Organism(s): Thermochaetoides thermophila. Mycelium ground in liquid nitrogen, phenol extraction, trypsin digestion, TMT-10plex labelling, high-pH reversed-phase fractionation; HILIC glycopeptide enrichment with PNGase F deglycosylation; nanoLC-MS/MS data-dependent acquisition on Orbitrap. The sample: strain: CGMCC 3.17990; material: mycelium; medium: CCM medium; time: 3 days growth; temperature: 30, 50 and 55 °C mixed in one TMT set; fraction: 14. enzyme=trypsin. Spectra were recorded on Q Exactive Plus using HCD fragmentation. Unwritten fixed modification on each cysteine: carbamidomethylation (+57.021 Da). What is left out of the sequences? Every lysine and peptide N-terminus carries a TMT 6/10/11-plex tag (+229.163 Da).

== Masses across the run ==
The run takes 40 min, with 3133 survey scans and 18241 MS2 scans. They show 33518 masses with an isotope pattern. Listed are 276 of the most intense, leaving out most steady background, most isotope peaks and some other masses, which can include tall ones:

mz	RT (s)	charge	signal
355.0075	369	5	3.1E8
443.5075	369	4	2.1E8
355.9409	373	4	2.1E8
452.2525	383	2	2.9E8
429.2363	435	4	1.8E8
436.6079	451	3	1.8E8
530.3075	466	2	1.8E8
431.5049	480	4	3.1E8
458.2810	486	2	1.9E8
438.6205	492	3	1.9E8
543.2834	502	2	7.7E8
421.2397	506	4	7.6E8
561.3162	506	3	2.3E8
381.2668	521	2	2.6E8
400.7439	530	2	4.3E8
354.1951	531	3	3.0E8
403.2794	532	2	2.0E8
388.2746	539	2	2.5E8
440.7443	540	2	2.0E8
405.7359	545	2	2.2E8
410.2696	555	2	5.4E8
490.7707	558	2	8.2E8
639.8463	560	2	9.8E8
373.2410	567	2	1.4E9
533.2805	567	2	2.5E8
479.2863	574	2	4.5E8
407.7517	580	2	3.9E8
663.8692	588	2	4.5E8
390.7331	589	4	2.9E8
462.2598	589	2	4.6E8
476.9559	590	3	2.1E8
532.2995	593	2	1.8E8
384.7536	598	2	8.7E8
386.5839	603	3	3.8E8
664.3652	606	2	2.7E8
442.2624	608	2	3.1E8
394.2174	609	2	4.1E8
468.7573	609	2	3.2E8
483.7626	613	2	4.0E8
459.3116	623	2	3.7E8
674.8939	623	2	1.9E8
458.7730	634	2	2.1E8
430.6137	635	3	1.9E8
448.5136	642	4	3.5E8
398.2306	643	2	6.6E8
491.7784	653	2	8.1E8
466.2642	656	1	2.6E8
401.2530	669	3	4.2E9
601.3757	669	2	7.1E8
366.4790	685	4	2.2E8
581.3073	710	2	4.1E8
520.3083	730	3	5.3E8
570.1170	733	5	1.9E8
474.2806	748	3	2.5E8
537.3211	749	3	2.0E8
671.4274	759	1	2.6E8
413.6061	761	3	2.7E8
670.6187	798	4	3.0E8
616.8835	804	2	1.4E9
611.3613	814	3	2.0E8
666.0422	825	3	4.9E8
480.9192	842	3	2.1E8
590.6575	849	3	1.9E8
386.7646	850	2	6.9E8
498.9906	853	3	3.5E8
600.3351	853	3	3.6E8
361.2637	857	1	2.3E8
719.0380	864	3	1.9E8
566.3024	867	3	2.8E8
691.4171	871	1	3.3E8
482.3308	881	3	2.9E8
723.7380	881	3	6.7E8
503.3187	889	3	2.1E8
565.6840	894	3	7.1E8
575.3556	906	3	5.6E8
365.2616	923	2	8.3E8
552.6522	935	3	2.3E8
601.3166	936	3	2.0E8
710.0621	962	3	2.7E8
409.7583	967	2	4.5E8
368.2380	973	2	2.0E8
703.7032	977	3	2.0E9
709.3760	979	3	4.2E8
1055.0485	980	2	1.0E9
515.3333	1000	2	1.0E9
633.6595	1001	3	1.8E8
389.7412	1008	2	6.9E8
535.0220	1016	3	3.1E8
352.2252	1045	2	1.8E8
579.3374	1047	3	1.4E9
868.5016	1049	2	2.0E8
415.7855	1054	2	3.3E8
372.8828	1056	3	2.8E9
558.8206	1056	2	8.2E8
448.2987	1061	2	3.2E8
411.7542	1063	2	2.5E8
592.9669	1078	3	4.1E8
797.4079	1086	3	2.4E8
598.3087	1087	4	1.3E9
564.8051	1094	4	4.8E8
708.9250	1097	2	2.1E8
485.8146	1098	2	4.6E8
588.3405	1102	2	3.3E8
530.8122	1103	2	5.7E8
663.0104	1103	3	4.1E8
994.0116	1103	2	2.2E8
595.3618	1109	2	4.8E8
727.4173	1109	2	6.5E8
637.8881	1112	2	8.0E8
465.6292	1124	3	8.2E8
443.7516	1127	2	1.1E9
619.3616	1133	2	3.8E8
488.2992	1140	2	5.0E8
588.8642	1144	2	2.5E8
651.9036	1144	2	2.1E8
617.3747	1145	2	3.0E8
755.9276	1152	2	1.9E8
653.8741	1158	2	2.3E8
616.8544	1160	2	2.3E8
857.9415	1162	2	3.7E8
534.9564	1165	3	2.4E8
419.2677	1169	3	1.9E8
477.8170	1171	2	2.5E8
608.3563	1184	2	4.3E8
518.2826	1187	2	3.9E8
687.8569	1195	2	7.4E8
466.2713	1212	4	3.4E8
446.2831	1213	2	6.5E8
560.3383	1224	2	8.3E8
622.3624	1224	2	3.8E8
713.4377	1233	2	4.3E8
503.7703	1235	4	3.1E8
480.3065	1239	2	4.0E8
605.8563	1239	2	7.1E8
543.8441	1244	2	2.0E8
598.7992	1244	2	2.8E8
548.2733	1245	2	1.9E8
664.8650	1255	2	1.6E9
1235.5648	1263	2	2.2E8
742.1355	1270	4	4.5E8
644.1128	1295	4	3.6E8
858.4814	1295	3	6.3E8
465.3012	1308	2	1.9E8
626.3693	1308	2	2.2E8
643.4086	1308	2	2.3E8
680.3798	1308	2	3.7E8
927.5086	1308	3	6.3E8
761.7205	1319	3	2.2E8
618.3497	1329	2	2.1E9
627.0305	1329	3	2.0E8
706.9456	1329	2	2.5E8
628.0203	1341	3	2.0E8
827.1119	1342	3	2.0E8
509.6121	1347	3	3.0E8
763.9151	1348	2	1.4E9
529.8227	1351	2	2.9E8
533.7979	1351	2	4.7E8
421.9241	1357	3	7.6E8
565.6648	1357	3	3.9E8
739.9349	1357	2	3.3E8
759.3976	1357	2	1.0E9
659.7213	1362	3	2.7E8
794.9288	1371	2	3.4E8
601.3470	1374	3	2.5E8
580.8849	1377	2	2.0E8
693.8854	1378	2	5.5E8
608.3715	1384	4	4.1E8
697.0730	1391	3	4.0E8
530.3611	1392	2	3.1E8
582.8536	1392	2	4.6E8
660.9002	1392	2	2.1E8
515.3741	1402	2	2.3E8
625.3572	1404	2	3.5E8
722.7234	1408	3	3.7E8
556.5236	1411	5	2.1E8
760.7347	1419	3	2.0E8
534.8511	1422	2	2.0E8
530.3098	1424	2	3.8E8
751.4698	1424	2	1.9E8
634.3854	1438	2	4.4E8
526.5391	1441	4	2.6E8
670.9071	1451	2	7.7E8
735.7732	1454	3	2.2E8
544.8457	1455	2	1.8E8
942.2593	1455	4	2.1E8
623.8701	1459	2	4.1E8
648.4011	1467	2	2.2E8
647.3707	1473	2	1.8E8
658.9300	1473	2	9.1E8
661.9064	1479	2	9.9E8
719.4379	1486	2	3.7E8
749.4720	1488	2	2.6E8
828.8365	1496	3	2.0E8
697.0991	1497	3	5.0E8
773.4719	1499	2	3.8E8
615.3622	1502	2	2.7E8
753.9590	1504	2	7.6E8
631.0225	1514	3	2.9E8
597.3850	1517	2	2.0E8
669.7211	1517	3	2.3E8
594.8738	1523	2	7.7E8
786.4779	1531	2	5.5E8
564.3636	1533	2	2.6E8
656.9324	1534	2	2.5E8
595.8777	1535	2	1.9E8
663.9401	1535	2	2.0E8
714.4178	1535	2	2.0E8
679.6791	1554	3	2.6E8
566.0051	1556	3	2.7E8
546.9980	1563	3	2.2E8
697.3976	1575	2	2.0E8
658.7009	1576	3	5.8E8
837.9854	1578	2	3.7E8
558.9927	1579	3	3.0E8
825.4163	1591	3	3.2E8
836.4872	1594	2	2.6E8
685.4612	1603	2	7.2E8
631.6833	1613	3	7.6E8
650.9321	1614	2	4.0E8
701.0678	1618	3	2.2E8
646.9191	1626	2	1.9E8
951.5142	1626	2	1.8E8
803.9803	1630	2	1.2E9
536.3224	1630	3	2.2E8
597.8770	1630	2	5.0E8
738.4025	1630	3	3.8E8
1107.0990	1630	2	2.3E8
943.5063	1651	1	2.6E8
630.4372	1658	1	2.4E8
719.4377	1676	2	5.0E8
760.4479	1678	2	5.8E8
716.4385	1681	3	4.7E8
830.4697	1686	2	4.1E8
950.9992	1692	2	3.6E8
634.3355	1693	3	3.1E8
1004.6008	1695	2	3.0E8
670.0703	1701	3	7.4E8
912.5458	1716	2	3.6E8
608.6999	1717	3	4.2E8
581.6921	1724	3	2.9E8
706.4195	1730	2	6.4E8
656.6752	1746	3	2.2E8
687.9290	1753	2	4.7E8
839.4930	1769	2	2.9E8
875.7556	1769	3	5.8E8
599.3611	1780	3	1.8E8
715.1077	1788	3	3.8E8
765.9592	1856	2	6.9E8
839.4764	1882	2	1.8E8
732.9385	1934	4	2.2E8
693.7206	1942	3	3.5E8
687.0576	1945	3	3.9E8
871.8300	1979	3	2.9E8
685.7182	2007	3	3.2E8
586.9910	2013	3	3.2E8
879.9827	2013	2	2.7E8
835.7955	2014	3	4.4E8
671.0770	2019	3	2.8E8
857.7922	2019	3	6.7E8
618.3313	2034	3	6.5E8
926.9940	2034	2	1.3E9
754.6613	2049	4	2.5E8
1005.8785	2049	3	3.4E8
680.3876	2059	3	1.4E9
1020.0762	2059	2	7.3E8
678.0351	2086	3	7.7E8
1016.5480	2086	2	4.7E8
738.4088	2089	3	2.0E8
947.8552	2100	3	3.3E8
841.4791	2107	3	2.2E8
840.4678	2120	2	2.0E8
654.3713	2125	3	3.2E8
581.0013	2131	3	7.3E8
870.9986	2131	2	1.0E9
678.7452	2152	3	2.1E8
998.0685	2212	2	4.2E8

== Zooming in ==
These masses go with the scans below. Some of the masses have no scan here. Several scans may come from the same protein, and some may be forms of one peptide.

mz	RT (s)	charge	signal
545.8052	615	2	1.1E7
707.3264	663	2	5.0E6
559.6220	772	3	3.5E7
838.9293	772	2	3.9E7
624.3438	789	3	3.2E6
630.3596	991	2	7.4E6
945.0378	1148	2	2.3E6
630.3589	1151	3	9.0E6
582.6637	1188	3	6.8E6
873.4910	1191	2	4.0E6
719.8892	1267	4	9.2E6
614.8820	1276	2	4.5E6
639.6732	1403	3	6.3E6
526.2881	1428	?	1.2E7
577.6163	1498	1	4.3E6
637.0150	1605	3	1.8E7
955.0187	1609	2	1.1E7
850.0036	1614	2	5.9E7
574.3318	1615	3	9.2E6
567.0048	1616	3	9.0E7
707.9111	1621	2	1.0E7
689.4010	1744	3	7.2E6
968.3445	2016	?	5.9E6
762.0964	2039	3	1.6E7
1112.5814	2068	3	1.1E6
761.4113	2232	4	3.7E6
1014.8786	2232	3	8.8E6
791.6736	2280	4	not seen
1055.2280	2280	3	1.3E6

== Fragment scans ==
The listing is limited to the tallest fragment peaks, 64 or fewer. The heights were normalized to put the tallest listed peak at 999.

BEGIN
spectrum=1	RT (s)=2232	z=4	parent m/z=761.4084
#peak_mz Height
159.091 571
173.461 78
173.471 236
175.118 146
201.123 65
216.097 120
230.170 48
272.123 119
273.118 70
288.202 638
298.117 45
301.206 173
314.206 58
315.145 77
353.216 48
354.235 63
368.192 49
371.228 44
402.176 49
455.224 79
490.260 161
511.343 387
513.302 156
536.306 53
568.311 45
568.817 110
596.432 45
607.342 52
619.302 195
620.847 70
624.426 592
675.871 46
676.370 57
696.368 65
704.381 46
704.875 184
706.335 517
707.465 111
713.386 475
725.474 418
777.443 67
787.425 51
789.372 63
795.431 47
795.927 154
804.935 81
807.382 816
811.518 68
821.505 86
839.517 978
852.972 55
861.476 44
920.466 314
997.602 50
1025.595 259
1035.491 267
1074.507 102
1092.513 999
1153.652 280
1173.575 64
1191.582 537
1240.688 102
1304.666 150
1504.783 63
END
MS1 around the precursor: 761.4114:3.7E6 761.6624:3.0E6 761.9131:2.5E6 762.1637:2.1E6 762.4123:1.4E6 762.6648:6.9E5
Candidate peptides:
  APLLTNWQSQGLSLIVGDLTSESDIR, secure
Interpreted peaks: 1092.51 is y10, 839.52 is b6, 807.38 is y7, 288.20 is y2, 624.43 is b4, 159.09 is Imm-W, 1191.58 is y11, 706.34 is y6, 725.47 is b5, 511.34 is b3, 920.47 is y8, 1153.65 is b8, 1035.49 is y9, 1025.60 is b7, 619.30 is y5, 301.21 is b1, 490.26 is y4, 1304.67 is y12, 175.12 is y1, 216.10 is internal TN, 272.12 is internal VGD, 707.47 is b5-18, 1240.69 is b9, 1074.51 is y10-18, 821.51 is b6-18, 315.15 is internal WQ, 273.12 is internal SQG, 811.52 is a6, 201.12 is internal LS, 1173.58 is y11-18, 789.37 is y7-18, 1504.78 is y14, 314.21 is internal LSL, 997.60 is a7, 402.18 is internal TNW, 230.17 is whole tag, 596.43 is a4, 371.23 is internal GLSL

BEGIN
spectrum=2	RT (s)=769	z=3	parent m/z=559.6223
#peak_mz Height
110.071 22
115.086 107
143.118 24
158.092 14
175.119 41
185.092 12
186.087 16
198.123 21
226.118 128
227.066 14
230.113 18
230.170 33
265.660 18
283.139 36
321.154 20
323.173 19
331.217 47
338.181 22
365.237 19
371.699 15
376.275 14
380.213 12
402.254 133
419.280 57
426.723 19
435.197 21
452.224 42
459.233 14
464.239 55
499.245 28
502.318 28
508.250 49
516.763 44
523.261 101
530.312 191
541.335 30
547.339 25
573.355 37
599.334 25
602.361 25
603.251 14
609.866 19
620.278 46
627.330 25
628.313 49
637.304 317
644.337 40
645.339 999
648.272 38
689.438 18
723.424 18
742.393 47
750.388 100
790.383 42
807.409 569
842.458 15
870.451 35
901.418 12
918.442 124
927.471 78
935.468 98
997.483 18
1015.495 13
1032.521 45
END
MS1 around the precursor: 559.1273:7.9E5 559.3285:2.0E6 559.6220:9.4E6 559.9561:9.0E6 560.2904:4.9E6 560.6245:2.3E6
Candidate peptides:
  TAQDPQGLNANYR, secure
Interpreted peaks: 645.34 is b4, 807.41 is y7, 637.30 is y5, 530.31 is b3, 402.25 is b2, 226.12 is internal PQ, 918.44 is y8-17, 523.26 is y4, 750.39 is y6, 935.47 is y8, 927.47 is b7, 628.31 is b4-17, 508.25 is y9-17^2+, 742.39 is b5, 331.22 is b1, 620.28 is y5-17, 1032.52 is y9, 516.76 is y9^2+, 452.22 is y3, 790.38 is y7-17, 175.12 is y1, 283.14 is internal PQG, 870.45 is b6, 230.17 is whole tag, 502.32 is a3, 627.33 is b4-18, 338.18 is y2, 435.20 is y3-17, 198.12 is internal PQ-28, 321.15 is y2-17, 186.09 is internal QG, 842.46 is a6, 158.09 is y1-17, 1015.50 is y9-17

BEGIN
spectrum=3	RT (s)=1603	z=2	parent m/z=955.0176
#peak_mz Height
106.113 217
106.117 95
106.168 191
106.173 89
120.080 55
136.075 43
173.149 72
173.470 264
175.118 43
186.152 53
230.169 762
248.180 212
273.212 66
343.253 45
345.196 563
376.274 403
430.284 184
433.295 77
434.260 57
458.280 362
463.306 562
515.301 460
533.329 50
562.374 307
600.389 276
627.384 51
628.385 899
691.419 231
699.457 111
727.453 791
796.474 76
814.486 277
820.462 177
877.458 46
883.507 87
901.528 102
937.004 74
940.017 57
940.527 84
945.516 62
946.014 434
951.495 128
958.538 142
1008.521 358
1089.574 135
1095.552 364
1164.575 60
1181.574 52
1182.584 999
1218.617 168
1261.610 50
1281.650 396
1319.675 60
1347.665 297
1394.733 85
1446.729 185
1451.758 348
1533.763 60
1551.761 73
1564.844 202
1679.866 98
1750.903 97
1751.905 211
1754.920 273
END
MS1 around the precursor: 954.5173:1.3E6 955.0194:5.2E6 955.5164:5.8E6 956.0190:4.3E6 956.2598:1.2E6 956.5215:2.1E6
Candidate peptides:
  DLGLVSSGMEEVSK, secure
Interpreted peaks: 1182.58 is y9, 628.39 is b4, 727.45 is b5, 230.17 is whole tag, 345.20 is b1, 463.31 is y2, 515.30 is b3, 946.01 is parent-18^2+, 376.27 is y1, 1281.65 is y10, 1095.55 is y8, 458.28 is b2, 1008.52 is y7, 1451.76 is y12, 562.37 is y3, 1347.67 is b11, 814.49 is b6, 600.39 is a4, 691.42 is y4, 1564.84 is y13, 1446.73 is b12, 430.28 is a2, 820.46 is y5, 1218.62 is b10, 958.54 is b8, 1089.57 is b9, 951.50 is y6, 699.46 is a5, 883.51 is b7-18, 1394.73 is y11, 940.53 is b8-18, 796.47 is b6-18, 1164.58 is y9-18, 1533.76 is b13, 1319.68 is a11

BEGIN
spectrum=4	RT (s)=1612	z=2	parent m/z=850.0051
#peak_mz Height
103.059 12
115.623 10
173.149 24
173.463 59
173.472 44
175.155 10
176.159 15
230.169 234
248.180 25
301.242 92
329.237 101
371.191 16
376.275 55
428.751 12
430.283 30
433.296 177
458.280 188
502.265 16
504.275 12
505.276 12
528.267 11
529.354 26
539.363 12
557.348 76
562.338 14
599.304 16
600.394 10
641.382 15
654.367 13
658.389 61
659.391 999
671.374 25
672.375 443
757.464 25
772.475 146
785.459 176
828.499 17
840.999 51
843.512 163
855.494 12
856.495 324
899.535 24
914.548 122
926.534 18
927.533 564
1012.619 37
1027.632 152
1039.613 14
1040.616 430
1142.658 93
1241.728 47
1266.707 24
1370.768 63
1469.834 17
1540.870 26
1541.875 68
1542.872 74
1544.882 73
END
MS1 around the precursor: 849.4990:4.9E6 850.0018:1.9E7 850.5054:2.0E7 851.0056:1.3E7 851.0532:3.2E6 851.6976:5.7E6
Candidate peptides:
  VEVDLAAIPEGK, secure
Interpreted peaks: 659.39 is y4, 927.53 is b7, 672.38 is b4, 1040.62 is b8, 856.50 is b6, 230.17 is whole tag, 458.28 is b2, 433.30 is y2, 785.46 is b5, 843.51 is y6, 1027.63 is y8, 772.48 is y5, 914.55 is y7, 329.24 is b1, 1142.66 is y9, 301.24 is a1, 557.35 is b3, 1370.77 is y11, 376.28 is y1, 841.00 is parent-18^2+, 1241.73 is y10, 1012.62 is a8, 430.28 is a2, 529.35 is a3, 757.46 is a5, 899.54 is a7, 1266.71 is b10, 828.50 is a6, 371.19 is internal DLAA, 641.38 is y4-18, 562.34 is y3, 654.37 is b4-18

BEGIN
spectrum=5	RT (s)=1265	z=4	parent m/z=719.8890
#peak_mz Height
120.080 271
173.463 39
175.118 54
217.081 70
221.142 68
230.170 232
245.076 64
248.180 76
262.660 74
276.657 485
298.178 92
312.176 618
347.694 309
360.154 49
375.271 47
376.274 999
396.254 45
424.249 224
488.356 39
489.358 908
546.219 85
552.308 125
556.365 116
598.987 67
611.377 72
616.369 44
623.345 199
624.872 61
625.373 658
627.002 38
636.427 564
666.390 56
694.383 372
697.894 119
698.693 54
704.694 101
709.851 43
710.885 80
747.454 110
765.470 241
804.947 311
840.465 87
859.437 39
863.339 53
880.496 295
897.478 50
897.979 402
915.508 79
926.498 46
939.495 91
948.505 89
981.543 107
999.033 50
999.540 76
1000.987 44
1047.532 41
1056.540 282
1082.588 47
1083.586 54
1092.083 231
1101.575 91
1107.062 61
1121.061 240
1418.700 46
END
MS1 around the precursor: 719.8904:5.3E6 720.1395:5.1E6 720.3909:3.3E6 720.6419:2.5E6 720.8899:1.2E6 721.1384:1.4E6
Candidate peptides:
  GHQAAPTKPFDADTTDEFLK, secure
Interpreted peaks: 376.27 is y1, 489.36 is y2, 625.37 is b8^2+, 312.18 is b4^2+, 636.43 is y3, 276.66 is b3^2+, 897.98 is b13^2+, 694.38 is b5, 804.95 is b11^2+, 347.69 is b5^2+, 880.50 is y5, 1056.54 is b16^2+, 120.08 is Imm-F, 765.47 is y4, 1121.06 is b17^2+, 230.17 is whole tag, 1092.08 is y15^2+, 424.25 is b2, 623.35 is b4, 552.31 is b3, 556.37 is internal PTK, 747.45 is y4-18, 981.54 is y6, 704.69 is b16^3+, 939.50 is b14-18^2+, 948.51 is b14^2+, 840.47 is b12^2+, 546.22 is internal PFDAD, 915.51 is internal PTKPFD, 999.54 is b15^2+ isotope, 217.08 is internal DT, 598.99 is b13^3+, 245.08 is internal DE, 666.39 is a5, 1083.59 is y7 isotope, 999.03 is b15^2+, 360.15 is internal PFD, 1082.59 is y7, 396.25 is a2, 616.37 is b8-18^2+, 1047.53 is b16-18^2+

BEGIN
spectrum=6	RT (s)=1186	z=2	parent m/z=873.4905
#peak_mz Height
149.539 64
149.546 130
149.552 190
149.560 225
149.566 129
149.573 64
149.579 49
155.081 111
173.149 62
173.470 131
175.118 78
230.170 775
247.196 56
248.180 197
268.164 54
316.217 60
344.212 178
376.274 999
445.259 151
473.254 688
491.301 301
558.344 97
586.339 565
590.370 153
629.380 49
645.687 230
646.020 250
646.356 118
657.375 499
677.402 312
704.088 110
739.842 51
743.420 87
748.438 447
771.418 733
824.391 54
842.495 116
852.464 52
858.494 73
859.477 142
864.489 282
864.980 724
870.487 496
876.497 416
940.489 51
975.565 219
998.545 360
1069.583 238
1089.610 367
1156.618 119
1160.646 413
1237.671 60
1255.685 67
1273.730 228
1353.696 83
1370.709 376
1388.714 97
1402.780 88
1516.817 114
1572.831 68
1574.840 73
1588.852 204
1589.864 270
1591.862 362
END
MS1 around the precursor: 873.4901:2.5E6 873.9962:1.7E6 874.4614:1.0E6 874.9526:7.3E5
Candidate peptides:
  NELANVQASVDK, secure
Interpreted peaks: 376.27 is y1, 230.17 is whole tag, 771.42 is b5, 864.98 is parent-17^2+, 473.25 is b2, 586.34 is b3, 657.38 is b4, 870.49 is b6, 748.44 is y5, 876.50 is y6, 1160.65 is y9, 1370.71 is b11, 1089.61 is y8, 998.55 is b7, 677.40 is y4, 491.30 is y2, 864.49 is parent-18^2+, 1069.58 is b8, 1273.73 is y10, 975.57 is y7, 344.21 is b1, 590.37 is y3, 445.26 is a2, 859.48 is y6-17, 1156.62 is b9, 842.50 is a6, 558.34 is a3, 1402.78 is y11, 743.42 is a5, 858.49 is y6-18, 1255.69 is b10, 316.22 is a1, 1237.67 is b10-18, 629.38 is a4

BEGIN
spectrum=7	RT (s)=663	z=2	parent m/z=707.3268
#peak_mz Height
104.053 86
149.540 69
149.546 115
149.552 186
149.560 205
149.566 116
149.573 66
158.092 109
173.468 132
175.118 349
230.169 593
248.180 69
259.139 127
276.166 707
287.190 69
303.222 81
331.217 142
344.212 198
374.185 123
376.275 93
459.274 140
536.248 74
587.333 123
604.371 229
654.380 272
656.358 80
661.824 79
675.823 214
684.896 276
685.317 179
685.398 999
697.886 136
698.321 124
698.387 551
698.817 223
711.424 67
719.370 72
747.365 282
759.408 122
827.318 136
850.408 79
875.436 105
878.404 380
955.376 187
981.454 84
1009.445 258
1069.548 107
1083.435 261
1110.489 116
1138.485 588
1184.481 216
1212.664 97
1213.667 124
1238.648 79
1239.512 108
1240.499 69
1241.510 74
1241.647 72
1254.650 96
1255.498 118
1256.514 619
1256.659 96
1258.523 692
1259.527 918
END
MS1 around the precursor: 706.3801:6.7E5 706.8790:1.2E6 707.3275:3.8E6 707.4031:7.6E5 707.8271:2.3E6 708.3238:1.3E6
Candidate peptides:
  TQQCMMETR, secure
Interpreted peaks: 276.17 is y2, 230.17 is whole tag, 1138.49 is b7, 878.40 is b5, 175.12 is y1, 747.37 is b4, 1083.44 is y8, 1009.45 is b6, 698.82 is parent-17^2+, 955.38 is y7, 331.22 is b1, 459.27 is b2, 827.32 is y6, 259.14 is y2-17, 698.32 is parent-18^2+, 587.33 is b3, 1110.49 is a7, 158.09 is y1-17, 104.05 is Imm-M, 981.45 is a6, 303.22 is a1, 850.41 is a5, 536.25 is y4, 719.37 is a4

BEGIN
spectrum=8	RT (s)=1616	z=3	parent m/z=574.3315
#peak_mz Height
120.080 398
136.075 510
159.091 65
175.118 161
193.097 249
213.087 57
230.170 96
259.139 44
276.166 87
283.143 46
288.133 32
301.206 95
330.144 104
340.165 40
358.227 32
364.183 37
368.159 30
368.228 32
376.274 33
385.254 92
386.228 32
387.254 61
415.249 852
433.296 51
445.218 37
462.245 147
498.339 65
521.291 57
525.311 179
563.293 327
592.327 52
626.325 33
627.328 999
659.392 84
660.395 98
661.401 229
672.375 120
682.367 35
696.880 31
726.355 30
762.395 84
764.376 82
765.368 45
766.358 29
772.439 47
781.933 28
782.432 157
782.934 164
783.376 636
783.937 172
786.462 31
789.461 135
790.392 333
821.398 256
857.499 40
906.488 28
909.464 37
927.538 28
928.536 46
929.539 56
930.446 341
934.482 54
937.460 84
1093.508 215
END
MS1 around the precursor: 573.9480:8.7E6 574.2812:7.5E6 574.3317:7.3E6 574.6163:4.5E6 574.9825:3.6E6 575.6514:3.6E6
Candidate peptides: none found

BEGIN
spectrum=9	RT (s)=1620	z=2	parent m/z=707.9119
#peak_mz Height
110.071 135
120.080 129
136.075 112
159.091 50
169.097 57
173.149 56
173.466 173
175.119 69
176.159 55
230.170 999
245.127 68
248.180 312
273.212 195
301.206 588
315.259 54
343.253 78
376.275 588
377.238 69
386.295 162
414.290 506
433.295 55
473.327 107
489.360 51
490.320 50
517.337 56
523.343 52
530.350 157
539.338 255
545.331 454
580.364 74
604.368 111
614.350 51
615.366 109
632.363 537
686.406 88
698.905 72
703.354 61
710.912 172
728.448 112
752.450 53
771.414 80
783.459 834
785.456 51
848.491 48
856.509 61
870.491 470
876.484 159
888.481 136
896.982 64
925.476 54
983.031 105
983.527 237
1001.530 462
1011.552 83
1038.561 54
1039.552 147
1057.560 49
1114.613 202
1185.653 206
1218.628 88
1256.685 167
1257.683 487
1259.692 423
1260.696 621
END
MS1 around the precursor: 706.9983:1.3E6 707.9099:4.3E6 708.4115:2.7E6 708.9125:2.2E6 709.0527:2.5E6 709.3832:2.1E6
Candidate peptides:
  AIMSPFYK, secure
Interpreted peaks: 230.17 is whole tag, 783.46 is y4, 301.21 is b1, 376.28 is y1, 632.36 is b4, 414.29 is b2, 870.49 is y5, 1001.53 is y6, 545.33 is b3, 539.34 is y2, 983.53 is y6-18, 1114.61 is y7, 273.21 is a1, 386.30 is a2, 876.48 is b6, 1039.55 is b7, 120.08 is Imm-F, 136.08 is Imm-Y, 604.37 is a4, 686.41 is y3, 1011.55 is a7, 698.91 is parent-18^2+, 245.13 is internal PF, 517.34 is a3, 614.35 is b4-18, 848.49 is a6

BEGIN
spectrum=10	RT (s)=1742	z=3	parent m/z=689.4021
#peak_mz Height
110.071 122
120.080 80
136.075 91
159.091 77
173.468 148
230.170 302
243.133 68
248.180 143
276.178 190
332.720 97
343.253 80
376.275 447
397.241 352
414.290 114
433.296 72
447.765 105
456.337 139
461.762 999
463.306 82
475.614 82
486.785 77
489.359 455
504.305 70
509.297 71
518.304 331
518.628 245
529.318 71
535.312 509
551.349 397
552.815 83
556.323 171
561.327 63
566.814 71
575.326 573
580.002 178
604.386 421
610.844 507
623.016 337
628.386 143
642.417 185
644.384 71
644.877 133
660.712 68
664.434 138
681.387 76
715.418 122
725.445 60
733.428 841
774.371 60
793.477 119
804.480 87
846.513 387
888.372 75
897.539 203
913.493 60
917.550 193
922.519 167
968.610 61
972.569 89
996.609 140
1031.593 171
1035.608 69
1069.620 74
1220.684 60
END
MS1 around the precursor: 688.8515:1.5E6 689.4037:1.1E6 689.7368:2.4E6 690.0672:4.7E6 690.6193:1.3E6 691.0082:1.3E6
Candidate peptides:
  LAHLEELNAIEDLK, secure
Interpreted peaks: 461.76 is b6^2+, 733.43 is y4, 575.33 is b8^2+, 610.84 is b9^2+, 489.36 is y2, 376.28 is y1, 604.39 is y3, 551.35 is b3, 846.51 is y5, 397.24 is b5^2+, 518.30 is b7^2+, 230.17 is whole tag, 917.55 is y6, 276.18 is b3^2+, 1031.59 is y7, 922.52 is b6, 664.43 is b4, 715.42 is y4-18, 110.07 is Imm-H, 793.48 is b5, 414.29 is b2, 332.72 is b4^2+, 343.25 is b1, 509.30 is b7-18^2+, 566.81 is b8-17^2+, 1035.61 is b7, 243.13 is internal LE, 1220.68 is b9

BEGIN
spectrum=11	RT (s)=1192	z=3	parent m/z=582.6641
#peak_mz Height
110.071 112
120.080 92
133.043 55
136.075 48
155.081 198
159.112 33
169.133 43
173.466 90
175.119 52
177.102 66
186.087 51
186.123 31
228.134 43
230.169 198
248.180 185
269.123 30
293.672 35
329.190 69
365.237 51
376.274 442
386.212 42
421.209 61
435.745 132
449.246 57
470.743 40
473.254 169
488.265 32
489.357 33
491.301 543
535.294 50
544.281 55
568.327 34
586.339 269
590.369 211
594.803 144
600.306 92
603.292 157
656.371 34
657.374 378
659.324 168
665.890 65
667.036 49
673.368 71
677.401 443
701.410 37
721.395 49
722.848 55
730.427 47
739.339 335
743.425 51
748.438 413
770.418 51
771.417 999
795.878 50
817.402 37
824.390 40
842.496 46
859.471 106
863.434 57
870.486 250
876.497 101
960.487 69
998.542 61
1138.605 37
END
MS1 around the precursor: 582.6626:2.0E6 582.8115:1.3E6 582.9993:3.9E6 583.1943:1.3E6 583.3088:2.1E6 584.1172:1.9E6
Same neutral mass as scan 6, in a different charge state and at about the same time. The peaks in common include scan 6's b6, b7, y1, y2, y3, y4, y5 and y6.
Candidate peptides:
  NELANVQASVDK, secure
Interpreted peaks: 771.42 is b5, 491.30 is y2, 677.40 is y4, 376.27 is y1, 748.44 is y5, 657.37 is b4, 586.34 is b3, 870.49 is b6, 590.37 is y3, 230.17 is whole tag, 473.25 is b2, 859.47 is y6-17, 876.50 is y6, 998.54 is b7, 186.09 is internal AN, 743.43 is a5, 730.43 is y5-18, 842.50 is a6, 228.13 is internal VQ, 1138.61 is b9-18, 568.33 is b3-18

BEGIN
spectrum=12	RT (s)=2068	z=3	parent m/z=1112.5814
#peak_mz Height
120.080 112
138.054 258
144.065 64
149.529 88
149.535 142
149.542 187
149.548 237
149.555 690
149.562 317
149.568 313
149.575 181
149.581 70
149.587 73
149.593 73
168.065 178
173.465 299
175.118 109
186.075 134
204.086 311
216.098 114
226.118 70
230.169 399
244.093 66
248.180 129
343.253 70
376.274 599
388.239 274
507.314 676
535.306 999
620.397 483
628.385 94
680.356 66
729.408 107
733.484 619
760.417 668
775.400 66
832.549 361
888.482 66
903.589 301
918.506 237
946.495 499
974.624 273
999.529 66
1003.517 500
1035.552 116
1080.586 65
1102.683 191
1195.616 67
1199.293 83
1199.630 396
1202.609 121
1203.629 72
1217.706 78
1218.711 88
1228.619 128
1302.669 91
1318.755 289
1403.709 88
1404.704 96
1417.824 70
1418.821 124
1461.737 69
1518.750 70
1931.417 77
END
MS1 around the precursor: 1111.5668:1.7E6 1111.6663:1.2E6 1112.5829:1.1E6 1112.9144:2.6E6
Candidate peptides:
  SAFPQWGPTTTGGN[Deamidated]ASQVTDGAAAVLLMK, favoured
  SAFPQWGPTTTGGNASQ[Deamidated]VTDGAAAVLLMK, outside chance
  SAFPQWGPTTTGGNASQVTDGAAAVLLMK at M+1, outside chance
Interpreted peaks (first sequence): 535.31 is b3, 507.31 is y2, 760.42 is b5, 733.48 is y4, 376.27 is y1, 1003.52 is b7, 946.50 is b6, 620.40 is y3, 230.17 is whole tag, 832.55 is y5, 903.59 is y6, 1318.76 is y11, 388.24 is b2, 974.62 is y7, 918.51 is a6, 1102.68 is y9, 216.10 is internal SQ, 120.08 is Imm-F, 1404.70 is b11 isotope, 1302.67 is b10, 1403.71 is b11, 1218.71 is y10 isotope, 1217.71 is y10, 1417.82 is y12, 226.12 is internal PQ, 1195.62 is y23^2+, 244.09 is internal GN[Deamidated]A

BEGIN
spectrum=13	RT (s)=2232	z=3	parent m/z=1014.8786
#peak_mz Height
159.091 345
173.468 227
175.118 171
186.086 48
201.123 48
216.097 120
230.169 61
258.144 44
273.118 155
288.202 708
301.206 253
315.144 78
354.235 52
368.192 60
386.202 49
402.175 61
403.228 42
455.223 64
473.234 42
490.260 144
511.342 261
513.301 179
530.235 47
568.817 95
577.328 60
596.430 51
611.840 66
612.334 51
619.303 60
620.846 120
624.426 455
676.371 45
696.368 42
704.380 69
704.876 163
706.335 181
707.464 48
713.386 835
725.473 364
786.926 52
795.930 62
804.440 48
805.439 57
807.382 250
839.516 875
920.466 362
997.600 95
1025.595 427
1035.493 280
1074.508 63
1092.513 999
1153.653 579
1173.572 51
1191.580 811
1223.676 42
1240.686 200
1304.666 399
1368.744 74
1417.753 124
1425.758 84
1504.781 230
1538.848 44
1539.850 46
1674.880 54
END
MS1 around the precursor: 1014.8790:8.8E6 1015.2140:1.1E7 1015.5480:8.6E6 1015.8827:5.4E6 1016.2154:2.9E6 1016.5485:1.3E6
The same neutral mass as scan 1, at another charge and at about the same time. Recurring here: scan 1's y6, y7, y8, y9, y10, y11, y12 and y14.
Candidate peptides:
  APLLTNWQSQGLSLIVGDLTSESDIR, secure
Interpreted peaks: 1092.51 is y10, 839.52 is b6, 1191.58 is y11, 288.20 is y2, 1153.65 is b8, 624.43 is b4, 1025.60 is b7, 1304.67 is y12, 725.47 is b5, 920.47 is y8, 159.09 is Imm-W, 1035.49 is y9, 511.34 is b3, 301.21 is b1, 807.38 is y7, 1504.78 is y14, 1240.69 is b9, 706.34 is y6, 175.12 is y1, 273.12 is internal SQG, 490.26 is y4, 1417.75 is y13, 216.10 is internal TN, 997.60 is a7, 1425.76 is b11, 315.14 is internal WQ, 1368.74 is b10, 1074.51 is y10-18, 230.17 is whole tag, 402.18 is internal TNW, 619.30 is y5, 1674.88 is y16, 596.43 is a4, 1173.57 is y11-18, 386.20 is y3-17, 201.12 is internal LS, 707.46 is b5-18, 186.09 is internal QG, 530.24 is internal TNWQ, 1539.85 is b12 isotope, 1538.85 is b12, 258.14 is internal GLS, 403.23 is y3, 473.23 is y4-17

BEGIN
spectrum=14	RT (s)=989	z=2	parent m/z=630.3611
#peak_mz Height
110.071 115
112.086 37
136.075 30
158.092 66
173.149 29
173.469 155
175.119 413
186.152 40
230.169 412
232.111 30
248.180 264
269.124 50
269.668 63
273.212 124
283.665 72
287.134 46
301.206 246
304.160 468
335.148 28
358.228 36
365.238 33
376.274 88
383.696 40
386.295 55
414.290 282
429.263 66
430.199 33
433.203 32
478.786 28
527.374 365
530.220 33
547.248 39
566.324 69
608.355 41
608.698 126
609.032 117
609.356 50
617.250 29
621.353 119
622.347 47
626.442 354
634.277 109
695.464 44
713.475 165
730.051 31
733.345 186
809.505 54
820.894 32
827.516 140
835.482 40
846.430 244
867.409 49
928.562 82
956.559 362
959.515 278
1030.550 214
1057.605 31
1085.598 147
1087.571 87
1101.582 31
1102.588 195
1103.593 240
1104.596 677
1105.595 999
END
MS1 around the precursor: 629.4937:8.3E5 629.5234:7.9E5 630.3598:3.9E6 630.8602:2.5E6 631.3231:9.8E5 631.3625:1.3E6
Candidate peptides:
  ALLVSNEER, secure
Interpreted peaks: 304.16 is y2, 175.12 is y1, 230.17 is whole tag, 527.37 is b3, 956.56 is b7, 626.44 is b4, 414.29 is b2, 959.52 is y8, 301.21 is b1, 846.43 is y7, 733.35 is y6, 713.48 is b5, 1085.60 is b8, 827.52 is b6, 273.21 is a1, 621.35 is parent-18^2+, 634.28 is y5, 928.56 is a7, 158.09 is y1-17, 386.30 is a2, 809.51 is b6-18, 287.13 is y2-17, 695.46 is b5-18, 547.25 is y4, 112.09 is Imm-R-17, 530.22 is y4-17, 433.20 is y3, 1057.61 is a8, 617.25 is y5-17

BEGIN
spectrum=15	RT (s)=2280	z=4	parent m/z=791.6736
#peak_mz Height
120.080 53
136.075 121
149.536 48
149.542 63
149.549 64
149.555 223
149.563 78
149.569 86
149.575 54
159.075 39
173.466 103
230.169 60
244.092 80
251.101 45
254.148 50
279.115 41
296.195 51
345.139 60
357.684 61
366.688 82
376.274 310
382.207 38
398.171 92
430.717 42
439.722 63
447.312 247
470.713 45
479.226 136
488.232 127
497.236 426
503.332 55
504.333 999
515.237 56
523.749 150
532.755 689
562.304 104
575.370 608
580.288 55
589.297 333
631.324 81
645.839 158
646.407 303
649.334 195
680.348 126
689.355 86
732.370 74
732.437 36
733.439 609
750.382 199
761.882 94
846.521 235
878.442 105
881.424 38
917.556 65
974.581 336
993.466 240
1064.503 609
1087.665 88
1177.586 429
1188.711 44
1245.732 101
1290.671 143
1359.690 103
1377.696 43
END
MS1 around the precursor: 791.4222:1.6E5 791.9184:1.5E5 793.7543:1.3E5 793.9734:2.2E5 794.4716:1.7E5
Candidate peptides:
  TSGSSTQN[Deamidated]ALISYFMVGTLGAISAAGAK at M+1, probable
Interpreted peaks: 504.33 is y3, 733.44 is y6, 1064.50 is b9, 575.37 is y4, 1177.59 is b10, 974.58 is y9, 376.27 is y1, 646.41 is y5, 447.31 is y2, 993.47 is b8, 846.52 is y7, 750.38 is b6, 649.33 is b5, 1290.67 is b11, 136.08 is Imm-Y, 878.44 is b7, 562.30 is b4, 1359.69 is b12-18, 1245.73 is y12, 398.17 is internal SYF, 1087.67 is y10, 631.32 is b5-18, 244.09 is internal QN[Deamidated], 732.37 is b6-18, 917.56 is y8, 230.17 is whole tag, 345.14 is internal TQN[Deamidated], 120.08 is Imm-F, 251.10 is internal SY, 1188.71 is y11, 1377.70 is b12, 279.12 is internal FM, 159.08 is internal GT

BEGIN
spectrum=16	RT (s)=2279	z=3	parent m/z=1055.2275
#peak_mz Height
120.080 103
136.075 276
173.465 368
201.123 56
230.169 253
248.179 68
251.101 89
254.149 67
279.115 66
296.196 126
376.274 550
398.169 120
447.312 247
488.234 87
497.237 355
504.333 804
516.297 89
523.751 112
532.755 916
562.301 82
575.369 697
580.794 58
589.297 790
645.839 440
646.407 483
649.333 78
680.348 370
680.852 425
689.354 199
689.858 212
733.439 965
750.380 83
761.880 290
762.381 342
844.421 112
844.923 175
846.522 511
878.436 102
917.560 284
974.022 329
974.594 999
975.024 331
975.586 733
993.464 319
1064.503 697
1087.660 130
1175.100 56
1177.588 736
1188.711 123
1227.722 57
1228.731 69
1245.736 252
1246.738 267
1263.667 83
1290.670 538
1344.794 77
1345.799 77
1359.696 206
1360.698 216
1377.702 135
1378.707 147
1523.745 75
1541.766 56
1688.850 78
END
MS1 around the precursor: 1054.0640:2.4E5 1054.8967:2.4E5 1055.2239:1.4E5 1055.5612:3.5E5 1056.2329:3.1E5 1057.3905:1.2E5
Candidate peptides:
  TSGSSTQN[Deamidated]ALISYFMVGTLGAISAAGAK at M+1, probable
Interpreted peaks: 733.44 is y6, 504.33 is y3, 1177.59 is b10, 575.37 is y4, 1064.50 is b9, 376.27 is y1, 1290.67 is b11, 846.52 is y7, 646.41 is y5, 993.46 is b8, 917.56 is y8, 136.08 is Imm-Y, 1246.74 is y12 isotope, 230.17 is whole tag, 1245.74 is y12, 447.31 is y2, 1360.70 is b12-18 isotope, 1359.70 is b12-18, 1378.71 is b12 isotope, 1377.70 is b12, 1087.66 is y10, 1188.71 is y11, 398.17 is internal SYF, 120.08 is Imm-F, 878.44 is b7, 251.10 is internal SY, 750.38 is b6, 562.30 is b4, 649.33 is b5, 1345.80 is y13 isotope, 1344.79 is y13, 1523.75 is b13-17, 1228.73 is y12-18 isotope, 279.12 is internal FM, 1227.72 is y12-18, 201.12 is internal IS

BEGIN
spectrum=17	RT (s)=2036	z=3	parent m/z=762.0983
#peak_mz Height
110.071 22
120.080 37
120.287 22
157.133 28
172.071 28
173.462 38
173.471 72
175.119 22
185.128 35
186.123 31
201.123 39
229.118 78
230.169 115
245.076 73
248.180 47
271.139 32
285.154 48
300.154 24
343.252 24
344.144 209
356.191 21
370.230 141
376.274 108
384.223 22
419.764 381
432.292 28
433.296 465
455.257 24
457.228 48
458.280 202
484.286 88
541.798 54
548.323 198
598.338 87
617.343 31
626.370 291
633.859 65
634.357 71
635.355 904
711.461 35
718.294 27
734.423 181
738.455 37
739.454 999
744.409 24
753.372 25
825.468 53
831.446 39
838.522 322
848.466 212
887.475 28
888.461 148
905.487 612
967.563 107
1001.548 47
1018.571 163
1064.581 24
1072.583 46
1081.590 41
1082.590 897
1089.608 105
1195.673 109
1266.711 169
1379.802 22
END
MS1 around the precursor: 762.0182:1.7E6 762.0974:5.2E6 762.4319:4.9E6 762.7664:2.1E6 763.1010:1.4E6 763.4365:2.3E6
Candidate peptides:
  LDPALVEDIALGNVSDGK, secure
Interpreted peaks: 739.45 is b5, 635.36 is y4, 1082.59 is b8, 905.49 is y7, 433.30 is y2, 838.52 is b6, 626.37 is b4, 848.47 is y6, 344.14 is internal VED, 458.28 is b2, 548.32 is y3, 734.42 is y5, 1266.71 is b10, 1018.57 is y8, 888.46 is y7-17, 230.17 is whole tag, 1195.67 is b9, 376.27 is y1, 967.56 is b7, 1089.61 is y9, 229.12 is internal VE, 245.08 is internal ED, 285.15 is internal LGN, 457.23 is internal LVED, 1001.55 is y8-17, 1072.58 is y9-17, 831.45 is y6-17, 201.12 is internal VE-28, 711.46 is a5, 185.13 is internal AL, 271.14 is internal GNV, 617.34 is y4-18, 887.48 is y7-18, 172.07 is internal GN, 157.13 is internal AL-28, 300.15 is internal DIA, 343.25 is b1, 1064.58 is b8-18, 384.22 is internal LGNV, 1379.80 is b11, 356.19 is internal ALGN

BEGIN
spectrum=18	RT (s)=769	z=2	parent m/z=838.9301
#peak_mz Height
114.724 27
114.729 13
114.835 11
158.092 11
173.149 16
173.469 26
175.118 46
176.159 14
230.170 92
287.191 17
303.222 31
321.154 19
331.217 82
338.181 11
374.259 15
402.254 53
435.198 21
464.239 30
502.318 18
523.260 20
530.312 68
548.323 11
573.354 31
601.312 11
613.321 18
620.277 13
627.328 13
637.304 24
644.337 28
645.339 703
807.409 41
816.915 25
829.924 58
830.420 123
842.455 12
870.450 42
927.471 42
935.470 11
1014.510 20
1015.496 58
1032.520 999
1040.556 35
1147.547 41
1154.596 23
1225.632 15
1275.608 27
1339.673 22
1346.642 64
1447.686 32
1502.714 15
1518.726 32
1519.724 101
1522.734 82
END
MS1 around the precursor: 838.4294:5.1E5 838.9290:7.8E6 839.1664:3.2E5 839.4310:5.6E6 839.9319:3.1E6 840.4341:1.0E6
The same neutral mass as scan 2, at another charge and at about the same time. The peaks in common include that scan's b7, y1, y2, y4, y5, y7, y8 and y9.
Candidate peptides:
  TAQDPQGLNANYR, secure
Interpreted peaks: 1032.52 is y9, 645.34 is b4, 830.42 is parent-17^2+, 230.17 is whole tag, 331.22 is b1, 530.31 is b3, 1346.64 is y12, 1015.50 is y9-17, 829.92 is parent-18^2+, 402.25 is b2, 175.12 is y1, 870.45 is b6, 927.47 is b7, 1147.55 is y10, 807.41 is y7, 1040.56 is b8, 303.22 is a1, 1275.61 is y11, 637.30 is y5, 1154.60 is b9, 1339.67 is b11, 435.20 is y3-17, 523.26 is y4, 321.15 is y2-17, 502.32 is a3, 1225.63 is b10, 374.26 is a2, 627.33 is b4-18, 620.28 is y5-17, 842.46 is a6, 158.09 is y1-17, 935.47 is y8, 338.18 is y2

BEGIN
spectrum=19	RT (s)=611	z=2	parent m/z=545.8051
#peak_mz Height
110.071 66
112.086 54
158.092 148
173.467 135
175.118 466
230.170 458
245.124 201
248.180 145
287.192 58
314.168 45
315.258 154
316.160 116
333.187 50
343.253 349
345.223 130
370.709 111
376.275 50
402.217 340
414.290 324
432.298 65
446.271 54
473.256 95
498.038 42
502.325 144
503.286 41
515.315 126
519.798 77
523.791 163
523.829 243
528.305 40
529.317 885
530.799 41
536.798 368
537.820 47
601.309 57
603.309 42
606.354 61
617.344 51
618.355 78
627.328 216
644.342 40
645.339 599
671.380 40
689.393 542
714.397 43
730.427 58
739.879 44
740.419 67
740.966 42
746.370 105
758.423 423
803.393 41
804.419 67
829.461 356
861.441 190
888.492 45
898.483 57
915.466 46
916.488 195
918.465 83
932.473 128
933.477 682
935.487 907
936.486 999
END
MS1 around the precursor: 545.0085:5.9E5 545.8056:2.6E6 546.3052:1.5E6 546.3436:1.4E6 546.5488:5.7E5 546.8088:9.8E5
Candidate peptides:
  GDAATLASR, secure
Interpreted peaks: 645.34 is b5, 689.39 is y7, 175.12 is y1, 230.17 is whole tag, 758.42 is b6, 536.80 is parent-18^2+, 829.46 is b7, 402.22 is b2, 627.33 is b5-18, 245.12 is y2-17, 916.49 is b8, 158.09 is y1-17, 316.16 is y3-17, 473.26 is b3, 618.36 is y6, 804.42 is y8, 287.19 is b1, 730.43 is a6, 898.48 is b8-18, 112.09 is Imm-R-17, 446.27 is y4, 617.34 is a5, 333.19 is y3, 888.49 is a8, 671.38 is y7-18

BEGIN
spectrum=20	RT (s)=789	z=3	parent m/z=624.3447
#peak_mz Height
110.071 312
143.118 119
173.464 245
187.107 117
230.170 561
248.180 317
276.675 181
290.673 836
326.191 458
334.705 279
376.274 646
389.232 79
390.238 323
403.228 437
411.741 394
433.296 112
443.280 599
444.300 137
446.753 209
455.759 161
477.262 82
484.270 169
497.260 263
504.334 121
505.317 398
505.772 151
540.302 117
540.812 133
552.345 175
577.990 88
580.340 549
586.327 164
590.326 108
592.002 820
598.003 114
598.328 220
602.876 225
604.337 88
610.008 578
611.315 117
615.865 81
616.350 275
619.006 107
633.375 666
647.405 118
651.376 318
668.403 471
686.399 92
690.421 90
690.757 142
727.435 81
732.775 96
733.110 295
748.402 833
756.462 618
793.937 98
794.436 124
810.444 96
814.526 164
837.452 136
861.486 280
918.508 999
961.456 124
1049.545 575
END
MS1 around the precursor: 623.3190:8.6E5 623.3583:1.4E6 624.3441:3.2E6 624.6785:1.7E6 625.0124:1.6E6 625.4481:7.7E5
Candidate peptides: unidentified

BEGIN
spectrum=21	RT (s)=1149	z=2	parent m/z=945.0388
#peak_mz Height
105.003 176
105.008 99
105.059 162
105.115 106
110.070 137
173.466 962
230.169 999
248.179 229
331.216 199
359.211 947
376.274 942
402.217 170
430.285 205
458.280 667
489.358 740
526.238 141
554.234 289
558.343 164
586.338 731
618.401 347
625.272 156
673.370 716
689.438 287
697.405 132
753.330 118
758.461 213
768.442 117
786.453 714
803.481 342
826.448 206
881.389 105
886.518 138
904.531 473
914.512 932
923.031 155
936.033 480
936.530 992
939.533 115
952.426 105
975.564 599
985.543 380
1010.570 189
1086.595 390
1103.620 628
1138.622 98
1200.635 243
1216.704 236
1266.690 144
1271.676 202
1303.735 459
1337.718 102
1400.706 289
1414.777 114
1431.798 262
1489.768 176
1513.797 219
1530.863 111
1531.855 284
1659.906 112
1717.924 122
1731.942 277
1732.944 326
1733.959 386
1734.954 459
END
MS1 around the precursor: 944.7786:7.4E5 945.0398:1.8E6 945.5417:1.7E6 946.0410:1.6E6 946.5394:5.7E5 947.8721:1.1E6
Candidate peptides:
  EVQSLQATNAELK, secure
Interpreted peaks: 230.17 is whole tag, 936.53 is parent-17^2+, 359.21 is b1, 376.27 is y1, 914.51 is b6, 489.36 is y2, 586.34 is b3, 673.37 is b4, 786.45 is b5, 458.28 is b2, 1103.62 is y8, 975.56 is y7, 936.03 is parent-18^2+, 904.53 is y6, 1303.74 is y10, 1086.60 is b8, 985.54 is b7, 618.40 is y3, 803.48 is y5, 1400.71 is b11, 689.44 is y4, 1431.80 is y11, 1200.64 is b9, 1216.70 is y9, 1513.80 is b12, 758.46 is a5, 430.29 is a2, 1271.68 is b10, 331.22 is a1, 558.34 is a3, 886.52 is y6-18, 768.44 is b5-18, 1414.78 is y11-17, 1530.86 is y12

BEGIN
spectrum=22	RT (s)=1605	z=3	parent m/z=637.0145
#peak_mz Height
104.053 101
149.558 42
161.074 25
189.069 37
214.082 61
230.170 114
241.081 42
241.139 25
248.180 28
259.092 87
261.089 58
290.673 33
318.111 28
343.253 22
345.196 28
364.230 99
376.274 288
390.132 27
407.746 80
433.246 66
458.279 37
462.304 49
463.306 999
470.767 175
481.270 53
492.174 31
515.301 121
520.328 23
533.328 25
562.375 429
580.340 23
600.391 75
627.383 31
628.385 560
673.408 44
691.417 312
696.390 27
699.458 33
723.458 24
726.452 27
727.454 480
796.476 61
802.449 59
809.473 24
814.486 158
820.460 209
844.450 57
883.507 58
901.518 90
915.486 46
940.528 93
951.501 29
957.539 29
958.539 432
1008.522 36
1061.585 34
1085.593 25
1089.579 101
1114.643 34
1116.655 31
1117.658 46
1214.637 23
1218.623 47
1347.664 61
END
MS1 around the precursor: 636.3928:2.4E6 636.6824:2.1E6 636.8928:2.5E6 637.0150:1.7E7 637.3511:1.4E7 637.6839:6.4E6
Same neutral mass as scan 3, at another charge and at about the same time. Recurring here: that scan's b11, y1, y2, y3, y4, y5, y6 and y7.
Candidate peptides:
  DLGLVSSGMEEVSK, secure
Interpreted peaks: 463.31 is y2, 628.39 is b4, 727.45 is b5, 958.54 is b8, 562.38 is y3, 691.42 is y4, 376.27 is y1, 820.46 is y5, 814.49 is b6, 515.30 is b3, 230.17 is whole tag, 1089.58 is b9, 104.05 is Imm-M, 940.53 is b8-18, 901.52 is b7, 259.09 is internal EE, 600.39 is a4, 1347.66 is b11, 796.48 is b6-18, 802.45 is y5-18, 883.51 is b7-18, 261.09 is internal ME, 1218.62 is b10, 673.41 is y4-18, 241.08 is internal EE-18, 458.28 is b2, 189.07 is internal GM, 1008.52 is y7, 1061.59 is a9, 699.46 is a5, 951.50 is y6, 345.20 is b1, 318.11 is internal GME, 390.13 is internal MEE, 161.07 is internal GM-28

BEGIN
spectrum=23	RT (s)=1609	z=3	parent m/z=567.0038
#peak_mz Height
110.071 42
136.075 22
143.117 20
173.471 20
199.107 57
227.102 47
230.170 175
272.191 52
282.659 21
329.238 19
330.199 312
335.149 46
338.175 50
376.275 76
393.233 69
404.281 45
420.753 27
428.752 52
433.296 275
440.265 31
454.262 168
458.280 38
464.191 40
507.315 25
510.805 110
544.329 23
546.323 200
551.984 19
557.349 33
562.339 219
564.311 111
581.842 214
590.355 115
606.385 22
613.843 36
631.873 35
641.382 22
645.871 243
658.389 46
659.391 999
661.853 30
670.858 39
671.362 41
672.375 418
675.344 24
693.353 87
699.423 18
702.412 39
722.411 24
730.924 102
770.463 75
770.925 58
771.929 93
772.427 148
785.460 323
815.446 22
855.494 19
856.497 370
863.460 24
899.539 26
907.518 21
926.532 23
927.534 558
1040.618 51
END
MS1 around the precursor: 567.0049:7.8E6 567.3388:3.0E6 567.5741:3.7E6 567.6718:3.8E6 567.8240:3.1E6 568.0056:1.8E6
The same neutral mass as scan 4, at another charge and at about the same time. Recurring here: that scan's b5, b6, b7, b8, y1, y2, y3 and y4.
Candidate peptides:
  VEVDLAAIPEGK, secure
Interpreted peaks: 659.39 is y4, 927.53 is b7, 672.38 is b4, 856.50 is b6, 785.46 is b5, 330.20 is y4^2+, 433.30 is y2, 562.34 is y3, 230.17 is whole tag, 376.28 is y1, 199.11 is internal PE-28, 1040.62 is b8, 227.10 is internal PE, 458.28 is b2, 557.35 is b3, 440.27 is b2-18, 899.54 is a7, 544.33 is y3-18, 641.38 is y4-18, 329.24 is b1

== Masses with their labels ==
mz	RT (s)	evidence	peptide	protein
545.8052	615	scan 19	GDAATLASR	Putative cell fusion protein (G0S1S1)
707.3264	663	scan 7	TQQCMMETR	t-SNARE coiled-coil homology domain-containing protein (G0S4M0)
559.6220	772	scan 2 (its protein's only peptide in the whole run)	TAQDPQGLNANYR	C2H2-type domain-containing protein (G0S5Z1) (rests on one peptide)
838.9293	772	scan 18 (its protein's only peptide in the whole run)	TAQDPQGLNANYR	C2H2-type domain-containing protein (G0S5Z1) (rests on one peptide)
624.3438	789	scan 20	not assigned	-
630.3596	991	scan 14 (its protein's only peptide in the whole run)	ALLVSNEER	WSC domain-containing protein (G0S074) (rests on one peptide)
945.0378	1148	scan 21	EVQSLQATNAELK	Putative cell fusion protein (G0S1S1)
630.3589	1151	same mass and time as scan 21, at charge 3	EVQSLQATNAELK	Putative cell fusion protein (G0S1S1)
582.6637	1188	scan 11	NELANVQASVDK	Putative cell fusion protein (G0S1S1)
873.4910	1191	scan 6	NELANVQASVDK	Putative cell fusion protein (G0S1S1)
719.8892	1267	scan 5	GHQAAPTKPFDADTTDEFLK	t-SNARE coiled-coil homology domain-containing protein (G0S4M0)
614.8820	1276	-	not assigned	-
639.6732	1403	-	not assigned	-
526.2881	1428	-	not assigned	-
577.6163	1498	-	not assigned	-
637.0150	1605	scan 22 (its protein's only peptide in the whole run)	DLGLVSSGMEEVSK	Large ribosomal subunit protein mL49 (G0S384) (rests on one peptide)
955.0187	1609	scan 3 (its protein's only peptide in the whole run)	DLGLVSSGMEEVSK	Large ribosomal subunit protein mL49 (G0S384) (rests on one peptide)
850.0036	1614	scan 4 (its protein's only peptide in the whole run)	VEVDLAAIPEGK	Cytochrome b-c1 complex subunit Rieske, mitochondrial (G0S7E0) (rests on one peptide)
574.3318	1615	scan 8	not assigned	-
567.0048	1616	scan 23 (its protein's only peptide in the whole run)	VEVDLAAIPEGK	Cytochrome b-c1 complex subunit Rieske, mitochondrial (G0S7E0) (rests on one peptide)
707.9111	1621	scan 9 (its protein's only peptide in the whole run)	AIMSPFYK	Uncharacterized protein (G0S4F6) (rests on one peptide)
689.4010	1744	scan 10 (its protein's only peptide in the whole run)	LAHLEELNAIEDLK	Carbonic anhydrase (G0SAJ8) (rests on one peptide)
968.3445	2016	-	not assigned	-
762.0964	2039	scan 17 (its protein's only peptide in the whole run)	LDPALVEDIALGNVSDGK	3-ketoacyl-CoA thiolase-like protein (G0SG18) (rests on one peptide)
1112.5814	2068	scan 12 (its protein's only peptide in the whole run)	SAFPQWGPTTTGGN[Deamidated]ASQVTDGAAAVLLMK (uncertain)	3-ketoacyl-CoA thiolase-like protein (G0SG18) (rests on one peptide)
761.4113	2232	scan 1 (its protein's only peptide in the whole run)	APLLTNWQSQGLSLIVGDLTSESDIR	Reductase-like protein (G0SAD6) (rests on one peptide)
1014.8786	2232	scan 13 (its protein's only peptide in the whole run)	APLLTNWQSQGLSLIVGDLTSESDIR	Reductase-like protein (G0SAD6) (rests on one peptide)
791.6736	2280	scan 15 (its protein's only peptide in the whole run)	TSGSSTQN[Deamidated]ALISYFMVGTLGAISAAGAK at M+1	Cytochrome b-c1 complex subunit Rieske, mitochondrial (G0S7E0) (rests on one peptide)
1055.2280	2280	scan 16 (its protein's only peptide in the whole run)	TSGSSTQN[Deamidated]ALISYFMVGTLGAISAAGAK at M+1	Cytochrome b-c1 complex subunit Rieske, mitochondrial (G0S7E0) (rests on one peptide)

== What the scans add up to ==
- Scans 4, 15, 16 and 23: 2 peptides of Cytochrome b-c1 complex subunit Rieske, mitochondrial (CTHT_0036520, G0S7E0, Chaetomium thermophilum). These scans cover residues 63-90 and 112-123 of its 235 residues.
- Scans 5 and 7: 2 peptides of t-SNARE coiled-coil homology domain-containing protein (CTHT_0031490, G0S4M0, Chaetomium thermophilum). These scans cover residues 49-68 and 212-220 of its 391 residues.
- Scans 6, 11, 19 and 21: 3 peptides of Putative cell fusion protein (CTHT_0014600, G0S1S1, Chaetomium thermophilum). These scans cover residues 751-762, 1096-1108 and 1413-1421 of its 1512 residues.
- Scans 12 and 17: 2 peptides of 3-ketoacyl-CoA thiolase-like protein (CTHT_0064710, G0SG18, Chaetomium thermophilum). These scans cover residues 70-87 and 254-282 of its 415 residues.